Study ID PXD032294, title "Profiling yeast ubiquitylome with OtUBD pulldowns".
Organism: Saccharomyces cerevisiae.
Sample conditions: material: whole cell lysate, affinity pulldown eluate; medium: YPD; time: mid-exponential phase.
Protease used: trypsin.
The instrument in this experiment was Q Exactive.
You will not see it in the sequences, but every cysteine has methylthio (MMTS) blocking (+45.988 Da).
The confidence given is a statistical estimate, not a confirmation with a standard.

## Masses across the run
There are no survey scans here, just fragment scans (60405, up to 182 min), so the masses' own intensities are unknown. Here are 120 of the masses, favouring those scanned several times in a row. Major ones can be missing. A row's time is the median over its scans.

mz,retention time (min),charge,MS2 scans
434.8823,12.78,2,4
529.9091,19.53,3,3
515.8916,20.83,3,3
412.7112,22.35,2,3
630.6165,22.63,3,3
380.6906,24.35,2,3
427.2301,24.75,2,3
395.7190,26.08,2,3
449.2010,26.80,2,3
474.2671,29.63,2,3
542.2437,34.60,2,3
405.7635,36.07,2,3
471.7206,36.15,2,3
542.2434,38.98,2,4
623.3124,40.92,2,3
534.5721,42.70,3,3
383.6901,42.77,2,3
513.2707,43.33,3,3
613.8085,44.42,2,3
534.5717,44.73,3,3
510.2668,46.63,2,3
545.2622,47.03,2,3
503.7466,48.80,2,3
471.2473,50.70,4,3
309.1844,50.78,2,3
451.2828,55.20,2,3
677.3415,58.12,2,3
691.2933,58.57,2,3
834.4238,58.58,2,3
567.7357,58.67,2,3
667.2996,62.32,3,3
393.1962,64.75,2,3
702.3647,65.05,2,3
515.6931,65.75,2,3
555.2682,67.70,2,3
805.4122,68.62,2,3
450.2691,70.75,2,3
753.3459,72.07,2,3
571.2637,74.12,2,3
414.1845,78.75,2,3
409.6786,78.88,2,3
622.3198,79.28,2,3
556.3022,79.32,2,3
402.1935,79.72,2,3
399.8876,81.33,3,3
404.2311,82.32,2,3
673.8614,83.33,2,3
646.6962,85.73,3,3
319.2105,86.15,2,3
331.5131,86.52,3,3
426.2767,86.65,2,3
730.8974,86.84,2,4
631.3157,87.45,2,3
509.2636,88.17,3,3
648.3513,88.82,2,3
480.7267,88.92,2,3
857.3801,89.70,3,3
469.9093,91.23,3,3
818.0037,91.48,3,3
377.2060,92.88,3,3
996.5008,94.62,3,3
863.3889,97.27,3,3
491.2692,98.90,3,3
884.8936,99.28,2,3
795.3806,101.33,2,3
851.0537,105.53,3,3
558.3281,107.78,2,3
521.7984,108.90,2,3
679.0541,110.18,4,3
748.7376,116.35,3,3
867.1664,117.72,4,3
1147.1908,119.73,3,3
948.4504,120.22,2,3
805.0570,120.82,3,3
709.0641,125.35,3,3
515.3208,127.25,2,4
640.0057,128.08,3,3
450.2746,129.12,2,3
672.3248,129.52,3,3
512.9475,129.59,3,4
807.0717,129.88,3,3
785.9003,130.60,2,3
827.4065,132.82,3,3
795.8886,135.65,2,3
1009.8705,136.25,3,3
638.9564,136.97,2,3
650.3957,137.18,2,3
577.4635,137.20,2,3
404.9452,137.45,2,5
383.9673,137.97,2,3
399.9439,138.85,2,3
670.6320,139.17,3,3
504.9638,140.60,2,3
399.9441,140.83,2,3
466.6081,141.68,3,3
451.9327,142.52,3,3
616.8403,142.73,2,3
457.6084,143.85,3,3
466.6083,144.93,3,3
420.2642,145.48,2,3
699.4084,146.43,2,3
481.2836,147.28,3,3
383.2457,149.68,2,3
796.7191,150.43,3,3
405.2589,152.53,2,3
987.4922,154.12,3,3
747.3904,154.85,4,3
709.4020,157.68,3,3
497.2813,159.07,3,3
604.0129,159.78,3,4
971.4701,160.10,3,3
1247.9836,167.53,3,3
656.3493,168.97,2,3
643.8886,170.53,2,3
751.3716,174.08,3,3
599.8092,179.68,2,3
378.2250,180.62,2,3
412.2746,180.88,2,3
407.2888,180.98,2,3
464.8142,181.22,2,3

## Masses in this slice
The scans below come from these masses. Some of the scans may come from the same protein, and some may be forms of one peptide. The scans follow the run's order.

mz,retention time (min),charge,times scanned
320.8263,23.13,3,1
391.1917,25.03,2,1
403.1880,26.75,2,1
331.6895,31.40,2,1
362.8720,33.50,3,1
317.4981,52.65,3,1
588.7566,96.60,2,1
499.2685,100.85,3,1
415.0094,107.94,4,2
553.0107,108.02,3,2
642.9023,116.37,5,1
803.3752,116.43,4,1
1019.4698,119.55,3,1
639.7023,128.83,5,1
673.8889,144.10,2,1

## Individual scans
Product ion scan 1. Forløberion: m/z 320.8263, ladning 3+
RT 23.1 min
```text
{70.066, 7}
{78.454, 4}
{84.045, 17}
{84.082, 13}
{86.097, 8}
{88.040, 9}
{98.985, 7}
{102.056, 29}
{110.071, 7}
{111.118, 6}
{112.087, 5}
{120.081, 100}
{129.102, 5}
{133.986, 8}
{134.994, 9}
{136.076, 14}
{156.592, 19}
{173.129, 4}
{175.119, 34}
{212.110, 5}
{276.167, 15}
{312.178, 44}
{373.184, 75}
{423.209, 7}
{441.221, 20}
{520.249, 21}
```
Top candidate: RTDFEHR
Reliability: very strong, 98%
Source protein: U3 small nucleolar RNA-associated protein 6 (UTP6, Q02354)
Annotated peaks: y1 (175.119); y2 (312.178); y2++ (156.592); y3 (441.221); b3 (373.184); b4 (520.249); y3-H2O (423.209); y3-H2O++ (212.110); imm E-H2O (84.045); imm D (88.040); imm E (102.056); imm H (110.071); imm R-NH3 (112.087); imm F (120.081)

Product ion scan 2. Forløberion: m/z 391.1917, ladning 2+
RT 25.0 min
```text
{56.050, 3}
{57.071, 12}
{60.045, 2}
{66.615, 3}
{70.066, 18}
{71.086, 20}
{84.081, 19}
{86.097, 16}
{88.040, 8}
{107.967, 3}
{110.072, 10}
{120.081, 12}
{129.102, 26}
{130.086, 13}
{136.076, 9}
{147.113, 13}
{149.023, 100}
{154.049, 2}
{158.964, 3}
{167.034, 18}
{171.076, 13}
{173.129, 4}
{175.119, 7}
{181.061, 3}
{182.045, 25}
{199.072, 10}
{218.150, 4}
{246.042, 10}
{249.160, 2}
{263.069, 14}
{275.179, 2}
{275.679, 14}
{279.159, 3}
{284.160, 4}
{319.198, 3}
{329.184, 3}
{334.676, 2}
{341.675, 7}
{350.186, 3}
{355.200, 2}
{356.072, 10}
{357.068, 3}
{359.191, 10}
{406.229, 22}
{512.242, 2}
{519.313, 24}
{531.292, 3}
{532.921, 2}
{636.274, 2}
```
Top candidate: DM(+15.99)LSTAK
Reliability: very strong, 99%
Source protein: Long-chain-fatty-acid--CoA ligase 4 (FAA4, P47912)
Annotated peaks: y1 (147.113); y2 (218.150); y3 (319.198); y4 (406.229); y5 (519.313); b2 (263.069); y1-H2O (129.102); y1-NH3 (130.086); b2-CH4SO (199.072); a1 (88.040); prec-CH4SO++ (359.191); imm S (60.045); imm K-NH3 (84.081); imm L/I (86.097)

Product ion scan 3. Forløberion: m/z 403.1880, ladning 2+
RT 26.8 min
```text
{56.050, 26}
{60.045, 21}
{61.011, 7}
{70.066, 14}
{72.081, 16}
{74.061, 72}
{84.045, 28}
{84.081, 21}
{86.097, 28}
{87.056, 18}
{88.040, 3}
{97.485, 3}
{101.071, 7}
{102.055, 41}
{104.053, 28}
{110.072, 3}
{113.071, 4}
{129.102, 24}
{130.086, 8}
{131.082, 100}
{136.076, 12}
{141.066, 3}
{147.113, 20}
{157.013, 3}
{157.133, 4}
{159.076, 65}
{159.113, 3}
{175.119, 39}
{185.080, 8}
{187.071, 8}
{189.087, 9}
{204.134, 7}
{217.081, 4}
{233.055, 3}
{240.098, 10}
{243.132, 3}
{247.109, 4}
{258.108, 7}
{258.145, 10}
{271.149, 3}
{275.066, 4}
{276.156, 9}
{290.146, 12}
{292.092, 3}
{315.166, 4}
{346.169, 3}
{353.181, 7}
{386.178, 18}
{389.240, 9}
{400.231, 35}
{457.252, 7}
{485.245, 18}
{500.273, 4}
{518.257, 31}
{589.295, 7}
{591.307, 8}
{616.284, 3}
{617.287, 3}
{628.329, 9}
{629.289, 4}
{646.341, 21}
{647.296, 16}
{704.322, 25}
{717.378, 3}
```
Top candidate: TGEDIDR
Reliability: very strong, 98%
Source protein: Protein YIP5 (YIP5, P53108)
Annotated peaks: y1 (175.119); y2 (290.146); y4 (518.257); y5 (647.296); y6 (704.322); b2 (159.076); y5-H2O (629.289); b2-H2O (141.066); a1 (74.061); a2 (131.082); internal GE (187.071); imm E-H2O (84.045); imm L/I (86.097); imm D (88.040); imm E (102.055)
Likely also present: NRDVMEQQGK, charge 3, m/z 402.20; its peaks: y1 (147.113); y2 (204.134); b2 (271.149); b3 (386.178); b4 (485.245); y5 (589.295); b5 (616.284)

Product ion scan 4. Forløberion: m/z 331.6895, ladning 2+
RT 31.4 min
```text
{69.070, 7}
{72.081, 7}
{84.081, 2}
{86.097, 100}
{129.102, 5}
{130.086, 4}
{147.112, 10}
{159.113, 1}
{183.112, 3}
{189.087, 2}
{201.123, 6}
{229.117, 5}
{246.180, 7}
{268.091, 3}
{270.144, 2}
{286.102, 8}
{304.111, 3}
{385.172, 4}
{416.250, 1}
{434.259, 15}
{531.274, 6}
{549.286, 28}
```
Top candidate: unassigned

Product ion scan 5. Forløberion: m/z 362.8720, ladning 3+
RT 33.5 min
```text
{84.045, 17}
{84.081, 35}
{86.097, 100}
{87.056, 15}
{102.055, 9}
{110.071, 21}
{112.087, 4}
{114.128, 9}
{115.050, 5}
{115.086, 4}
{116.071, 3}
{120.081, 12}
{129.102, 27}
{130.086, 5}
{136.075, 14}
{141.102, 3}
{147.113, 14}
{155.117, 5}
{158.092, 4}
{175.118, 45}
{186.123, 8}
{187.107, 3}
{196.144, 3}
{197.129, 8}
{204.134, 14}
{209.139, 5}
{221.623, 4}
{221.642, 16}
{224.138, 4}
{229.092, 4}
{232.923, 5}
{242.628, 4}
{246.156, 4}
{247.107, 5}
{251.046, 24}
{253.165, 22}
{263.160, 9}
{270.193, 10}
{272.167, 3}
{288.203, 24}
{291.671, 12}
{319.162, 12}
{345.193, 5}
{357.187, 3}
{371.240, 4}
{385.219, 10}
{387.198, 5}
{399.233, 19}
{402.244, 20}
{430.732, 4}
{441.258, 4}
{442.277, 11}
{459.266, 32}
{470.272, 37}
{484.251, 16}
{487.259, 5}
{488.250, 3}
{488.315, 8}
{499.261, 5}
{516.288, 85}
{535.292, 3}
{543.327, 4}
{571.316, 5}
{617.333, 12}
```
Top candidate: IREATGGNLR
Reliability: very strong, 99%
Source protein: Long-chain-fatty-acid--CoA ligase 4 (FAA4, P47912)
Annotated peaks: y1 (175.118); y2 (288.203); y3 (402.244); y4 (459.266); y5 (516.288); y6 (617.333); y9++ (487.259); b2 (270.193); b3 (399.233); b4 (470.272); b5 (571.316); y1-NH3 (158.092); y3-NH3 (385.219); y4-H2O (441.258); y4-NH3++ (221.623); y5-NH3 (499.261); b2-NH3 (253.165); a3 (371.240); a4 (442.277); a5 (543.327); internal GG (115.050); internal GGN (229.092); internal REA (357.187); imm E-H2O (84.045); imm L/I (86.097); imm N (87.056); imm E (102.055); imm R-NH3 (112.087)

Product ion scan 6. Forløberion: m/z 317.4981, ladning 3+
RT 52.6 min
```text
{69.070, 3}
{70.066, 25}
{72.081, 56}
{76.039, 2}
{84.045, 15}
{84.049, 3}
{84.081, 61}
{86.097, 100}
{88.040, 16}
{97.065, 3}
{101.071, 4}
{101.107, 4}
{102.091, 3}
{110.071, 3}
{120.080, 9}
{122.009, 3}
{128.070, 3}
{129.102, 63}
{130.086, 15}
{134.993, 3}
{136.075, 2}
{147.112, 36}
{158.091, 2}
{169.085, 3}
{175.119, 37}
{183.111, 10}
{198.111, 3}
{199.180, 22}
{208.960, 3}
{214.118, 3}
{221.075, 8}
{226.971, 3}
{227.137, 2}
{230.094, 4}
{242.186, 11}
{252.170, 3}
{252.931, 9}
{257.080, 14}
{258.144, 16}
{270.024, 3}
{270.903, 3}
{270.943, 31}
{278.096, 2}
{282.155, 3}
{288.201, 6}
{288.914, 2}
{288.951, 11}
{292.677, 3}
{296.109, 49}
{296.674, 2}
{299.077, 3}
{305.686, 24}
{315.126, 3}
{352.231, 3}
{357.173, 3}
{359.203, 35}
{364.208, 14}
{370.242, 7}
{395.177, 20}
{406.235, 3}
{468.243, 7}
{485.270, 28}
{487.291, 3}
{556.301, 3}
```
Top candidate: KLQDAVCK
Reliability: very strong, 99%
Source protein: Long-chain-fatty-acid--CoA ligase 4 (FAA4, P47912)
Annotated peaks: y1 (147.112); y2 (296.109); y3 (395.177); b2 (242.186); b3 (370.242); b4 (485.270); y1-H2O (129.102); y1-NH3 (130.086); y2-H2O (278.096); b3-H2O (352.231); b4-NH3 (468.243); a1 (101.107); internal QDA (315.126); internal LQD (357.173); imm V (72.081); imm Q-NH3 (84.045); imm K-NH3 (84.081); imm L/I (86.097); imm D (88.040); imm Q (101.071)

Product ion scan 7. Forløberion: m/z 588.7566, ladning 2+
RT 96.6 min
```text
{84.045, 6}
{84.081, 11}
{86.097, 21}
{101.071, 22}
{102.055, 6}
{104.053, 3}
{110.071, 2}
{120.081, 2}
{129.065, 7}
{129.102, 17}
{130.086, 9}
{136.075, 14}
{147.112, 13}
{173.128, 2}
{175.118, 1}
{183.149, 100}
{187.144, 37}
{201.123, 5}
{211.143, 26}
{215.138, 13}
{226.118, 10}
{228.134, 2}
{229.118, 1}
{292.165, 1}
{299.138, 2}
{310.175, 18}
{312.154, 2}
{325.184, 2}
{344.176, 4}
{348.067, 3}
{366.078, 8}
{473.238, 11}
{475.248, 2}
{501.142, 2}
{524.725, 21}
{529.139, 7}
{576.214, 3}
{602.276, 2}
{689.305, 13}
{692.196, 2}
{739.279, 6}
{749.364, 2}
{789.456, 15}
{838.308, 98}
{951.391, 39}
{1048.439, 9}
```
Top candidate: GAPICSEYYK
Reliability: very strong, 99%
Source protein: Long-chain-fatty-acid--CoA ligase 4 (FAA4, P47912)
Annotated peaks: y1 (147.112); y2 (310.175); y3 (473.238); y4 (602.276); y5 (689.305); y6 (838.308); y7 (951.391); y8 (1048.439); y8++ (524.725); b2 (129.065); b3 (226.118); y1-H2O (129.102); y1-NH3 (130.086); y2-H2O (292.165); a2 (101.071); internal PI-CO (183.149); internal PI (211.143); internal CSE-H2O (348.067); internal CSE (366.078); internal CSEY (529.139); internal PICSE (576.214); internal PICSEY (739.279); imm E-H2O (84.045); imm K-NH3 (84.081); imm L/I (86.097); imm E (102.055); imm Y (136.075)

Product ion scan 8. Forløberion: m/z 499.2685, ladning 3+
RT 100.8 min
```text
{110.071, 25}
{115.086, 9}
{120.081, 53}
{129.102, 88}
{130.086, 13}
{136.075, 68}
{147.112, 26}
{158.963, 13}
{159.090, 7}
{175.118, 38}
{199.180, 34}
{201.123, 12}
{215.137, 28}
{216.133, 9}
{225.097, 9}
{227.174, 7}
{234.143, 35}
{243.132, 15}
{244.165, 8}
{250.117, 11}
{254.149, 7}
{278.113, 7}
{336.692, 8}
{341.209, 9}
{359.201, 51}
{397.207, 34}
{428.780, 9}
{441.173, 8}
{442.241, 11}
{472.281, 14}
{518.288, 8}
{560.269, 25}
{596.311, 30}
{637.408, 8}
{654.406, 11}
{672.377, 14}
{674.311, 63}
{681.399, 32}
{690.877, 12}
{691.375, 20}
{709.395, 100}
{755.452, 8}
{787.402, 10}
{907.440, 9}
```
Top candidate: N(+0.98)GLRPGLINYYSK
Reliability: strong, 90%
Source protein: Protein YIP5 (YIP5, P53108)
Annotated peaks: y1 (147.112); y2 (234.143); y3 (397.207); y4 (560.269); y5 (674.311); y6 (787.402); y12++ (690.877); b4 (442.241); b6 (596.311); b7 (709.395); y1-H2O (129.102); y1-NH3 (130.086); y2-H2O (216.133); a7 (681.399); internal LI-CO (199.180); internal LI (227.174); internal NY-CO (250.117); internal NY (278.113); internal NYY (441.173); imm Y (136.075); y12++ isotope (691.375)

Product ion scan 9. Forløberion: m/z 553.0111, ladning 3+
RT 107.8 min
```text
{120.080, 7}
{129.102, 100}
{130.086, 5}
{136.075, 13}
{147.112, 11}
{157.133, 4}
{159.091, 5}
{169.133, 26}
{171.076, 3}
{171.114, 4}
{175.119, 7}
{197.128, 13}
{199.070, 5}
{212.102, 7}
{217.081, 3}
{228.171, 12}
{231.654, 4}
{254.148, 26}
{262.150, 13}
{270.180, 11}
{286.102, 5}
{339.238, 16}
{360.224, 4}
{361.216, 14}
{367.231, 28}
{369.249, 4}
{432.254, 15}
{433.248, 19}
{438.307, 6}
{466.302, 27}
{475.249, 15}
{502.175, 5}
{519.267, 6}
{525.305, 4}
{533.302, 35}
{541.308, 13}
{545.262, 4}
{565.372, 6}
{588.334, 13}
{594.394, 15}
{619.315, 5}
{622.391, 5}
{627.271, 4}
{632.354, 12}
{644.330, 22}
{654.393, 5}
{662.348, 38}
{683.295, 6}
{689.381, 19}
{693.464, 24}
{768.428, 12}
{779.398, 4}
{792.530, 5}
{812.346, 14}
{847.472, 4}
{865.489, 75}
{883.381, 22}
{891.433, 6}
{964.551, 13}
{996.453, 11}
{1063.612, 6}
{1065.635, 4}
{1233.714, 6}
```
Top candidate: VKPVGIVVPNLGHLSK
Reliability: very strong, 99%
Source protein: Long-chain-fatty-acid--CoA ligase 4 (FAA4, P47912)
Annotated peaks: y1 (147.112); y5 (541.308); y6 (654.393); y7 (768.428); y8 (865.489); y8++ (433.248); y9 (964.551); y10 (1063.612); y12 (1233.714); b2 (228.171); b6 (594.394); b7 (693.464); b8 (792.530); y1-H2O (129.102); y1-NH3 (130.086); y5-H2O++ (262.150); y8-H2O (847.472); internal PVG (254.148); internal VGI (270.180); internal PVGI (367.231); internal VGIV (369.249); internal PVGIV (466.302); internal PNLGH (519.267); internal PVGIVV (565.372)
Likely also present: KEYFDEAIETAVSR, charge 3, m/z 553.27; its peaks: y1 (175.119); y3 (361.216); y4 (432.254); y5 (533.302); y6 (662.348); b6 (812.346); b7 (883.381)

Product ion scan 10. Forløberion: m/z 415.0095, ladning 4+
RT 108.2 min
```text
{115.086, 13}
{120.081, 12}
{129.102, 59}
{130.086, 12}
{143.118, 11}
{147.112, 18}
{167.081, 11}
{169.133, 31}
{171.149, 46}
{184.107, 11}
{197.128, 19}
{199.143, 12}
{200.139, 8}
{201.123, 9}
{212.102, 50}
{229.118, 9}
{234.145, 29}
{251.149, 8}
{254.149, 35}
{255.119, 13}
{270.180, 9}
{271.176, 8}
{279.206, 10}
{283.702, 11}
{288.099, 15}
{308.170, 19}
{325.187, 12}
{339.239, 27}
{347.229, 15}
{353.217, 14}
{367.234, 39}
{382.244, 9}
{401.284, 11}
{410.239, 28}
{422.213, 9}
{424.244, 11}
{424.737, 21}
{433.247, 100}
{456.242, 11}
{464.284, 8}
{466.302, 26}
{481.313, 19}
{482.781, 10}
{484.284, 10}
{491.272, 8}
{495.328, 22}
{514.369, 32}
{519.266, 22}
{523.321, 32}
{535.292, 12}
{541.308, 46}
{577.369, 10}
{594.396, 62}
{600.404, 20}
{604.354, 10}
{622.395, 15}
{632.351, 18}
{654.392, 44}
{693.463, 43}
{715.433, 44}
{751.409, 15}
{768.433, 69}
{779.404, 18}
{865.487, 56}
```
Same neutral mass as scan 9, in a different charge state and at about the same time. Shared peaks include that scan's b6, b7, y1, y5, y6, y7, y8 and y8++.
Top candidate: VKPVGIVVPNLGHLSK
Reliability: very strong, 99%
Source protein: Long-chain-fatty-acid--CoA ligase 4 (FAA4, P47912)
Annotated peaks: y1 (147.112); y2 (234.145); y3 (347.229); y4 (484.284); y5 (541.308); y6 (654.392); y7 (768.433); y8 (865.487); y8++ (433.247); y9++ (482.781); y14++ (715.433); b5 (481.313); b6 (594.396); b7 (693.463); y1-H2O (129.102); y1-NH3 (130.086); y7-NH3 (751.409); y8-H2O++ (424.244); y8-NH3++ (424.737); b5-NH3 (464.284); b6-NH3 (577.369); internal PV-CO (169.133); internal VV-CO (171.149); internal PN-CO (184.107); internal PV (197.128); internal VV (199.143); internal LS (201.123); internal PN (212.102); internal HL (251.149); internal PVG (254.149); internal VGI (270.180); internal LGH (308.170); internal PNL (325.187); internal PVGI (367.234); internal KPVG (382.244); internal VVPN (410.239); internal NLGH (422.213); internal PVGIV (466.302); internal PNLGH (519.266); internal PNLGHL (632.351)

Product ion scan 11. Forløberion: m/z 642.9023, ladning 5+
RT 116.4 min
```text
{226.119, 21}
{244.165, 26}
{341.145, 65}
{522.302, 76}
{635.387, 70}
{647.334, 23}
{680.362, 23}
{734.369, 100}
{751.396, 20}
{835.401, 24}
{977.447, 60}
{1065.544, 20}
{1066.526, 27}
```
Top candidate: AKDEVELHFPKPEDPACIM(+15.99)YTSGSTGTPK
Reliability: weak, 60%
Source protein: Long-chain-fatty-acid--CoA ligase 4 (FAA4, P47912), if the peptide is right
Annotated peaks: y2 (244.165); y7 (647.334); y8 (734.369); y9 (835.401)
Likely also present: SHLAIIPQDAQAFEGTVK, charge 3, m/z 642.34; its peaks: b5 (522.302); b6 (635.387); y6 (680.362); y7 (751.396)

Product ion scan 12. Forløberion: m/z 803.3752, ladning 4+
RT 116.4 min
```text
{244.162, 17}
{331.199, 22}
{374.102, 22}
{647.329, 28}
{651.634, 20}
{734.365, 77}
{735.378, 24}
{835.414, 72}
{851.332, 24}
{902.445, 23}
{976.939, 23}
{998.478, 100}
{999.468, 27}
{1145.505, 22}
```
Top candidate: AKDEVELHFPKPEDPACIM(+15.99)YTSGSTGTPK
Reliability: strong, 90%
Source protein: Long-chain-fatty-acid--CoA ligase 4 (FAA4, P47912)
Annotated peaks: y2 (244.162); y7 (647.329); y8 (734.365); y9 (835.414); y10 (998.478); y11 (1145.505); b16++ (902.445); b17++ (976.939); b17+++ (651.634)

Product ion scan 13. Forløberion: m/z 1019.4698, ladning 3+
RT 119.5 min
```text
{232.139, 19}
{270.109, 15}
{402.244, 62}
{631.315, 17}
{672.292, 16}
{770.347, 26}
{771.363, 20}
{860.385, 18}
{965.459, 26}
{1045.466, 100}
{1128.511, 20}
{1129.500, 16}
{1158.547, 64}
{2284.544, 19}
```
Top candidate: AESAPLQGQMDPPAYDQVIGQNDNDGLGR
Reliability: strong, 90%
Source protein: Protein YIP5 (YIP5, P53108)
Annotated peaks: y2 (232.139); y4 (402.244); y6 (631.315); y8 (860.385); y10 (1045.466); y11 (1158.547); b11 (1128.511); b3-H2O (270.109)

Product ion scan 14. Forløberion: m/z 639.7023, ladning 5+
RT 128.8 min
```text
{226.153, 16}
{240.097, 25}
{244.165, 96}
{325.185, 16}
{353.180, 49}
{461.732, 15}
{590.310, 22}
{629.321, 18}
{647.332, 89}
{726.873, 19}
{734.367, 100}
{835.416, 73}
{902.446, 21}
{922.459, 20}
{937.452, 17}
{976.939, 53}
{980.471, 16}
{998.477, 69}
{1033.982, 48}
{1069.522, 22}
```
Compared with scan 12, the neutral mass is about 16.00 Da lighter. The peaks in common include that scan's b16++, b17++, y2, y7, y8, y9 and y10.
Top candidate: AKDEVELHFPKPEDPACIMYTSGSTGTPK
Reliability: strong, 90%
Source protein: Long-chain-fatty-acid--CoA ligase 4 (FAA4, P47912)
Annotated peaks: y2 (244.165); y6 (590.310); y7 (647.332); y8 (734.367); y9 (835.416); y10 (998.477); b8 (922.459); b8++ (461.732); b9 (1069.522); b16++ (902.446); b17++ (976.939); y2-H2O (226.153); y7-H2O (629.321); y10-H2O (980.471)

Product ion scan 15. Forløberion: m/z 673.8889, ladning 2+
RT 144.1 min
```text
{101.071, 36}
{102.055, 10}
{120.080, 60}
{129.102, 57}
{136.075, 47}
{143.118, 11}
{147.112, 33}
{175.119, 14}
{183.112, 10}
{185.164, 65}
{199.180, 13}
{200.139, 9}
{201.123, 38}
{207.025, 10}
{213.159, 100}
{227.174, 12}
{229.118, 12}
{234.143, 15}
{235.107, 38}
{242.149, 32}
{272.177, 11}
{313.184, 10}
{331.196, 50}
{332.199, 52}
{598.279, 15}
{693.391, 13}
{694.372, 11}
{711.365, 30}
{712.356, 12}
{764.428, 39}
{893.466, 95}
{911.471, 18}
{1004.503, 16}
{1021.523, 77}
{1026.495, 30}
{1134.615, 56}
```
Top candidate: VLIQEAYEILR
Reliability: very strong, 99%
Source protein: Protein kinase-like protein SCY1 (SCY1, P53009)
Annotated peaks: y1 (175.119); y5 (693.391); y6 (764.428); y7 (893.466); y8 (1021.523); y9 (1134.615); b2 (213.159); y8-NH3 (1004.503); a2 (185.164); internal LI-CO (199.180); internal LI (227.174); internal AY (235.107); internal IQ (242.149); imm Q (101.071); imm E (102.055); imm Y (136.075)

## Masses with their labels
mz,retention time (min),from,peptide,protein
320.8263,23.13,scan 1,RTDFEHR,UTP6
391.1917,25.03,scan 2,DM(+15.99)LSTAK,FAA4
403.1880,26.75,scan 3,TGEDIDR,YIP5
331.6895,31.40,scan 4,no label,-
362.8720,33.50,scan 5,IREATGGNLR,FAA4
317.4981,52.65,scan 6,KLQDAVCK,FAA4
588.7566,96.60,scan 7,GAPICSEYYK,FAA4
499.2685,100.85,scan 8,N(+0.98)GLRPGLINYYSK,YIP5
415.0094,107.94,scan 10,VKPVGIVVPNLGHLSK,FAA4
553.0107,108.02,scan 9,VKPVGIVVPNLGHLSK,FAA4
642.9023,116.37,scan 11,AKDEVELHFPKPEDPACIM(+15.99)YTSGSTGTPK (uncertain),"FAA4, if the peptide is right"
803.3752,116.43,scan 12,AKDEVELHFPKPEDPACIM(+15.99)YTSGSTGTPK,FAA4
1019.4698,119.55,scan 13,AESAPLQGQMDPPAYDQVIGQNDNDGLGR,YIP5
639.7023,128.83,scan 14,AKDEVELHFPKPEDPACIMYTSGSTGTPK,FAA4
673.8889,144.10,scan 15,VLIQEAYEILR,SCY1

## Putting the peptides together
- Scans 2, 5, 6, 7, 9, 10, 12 and 14: 6 peptides of Long-chain-fatty-acid--CoA ligase 4 (FAA4, P47912). These scans cover residues 250-278, 415-424, 506-515, 589-604 and 626-640 of its 694 residues. Scan 11 may belong here too.
- Scans 3, 8 and 13: 3 peptides of Protein YIP5 (YIP5, P53108). These scans cover residues 58-99 and 167-173 of its 310 residues.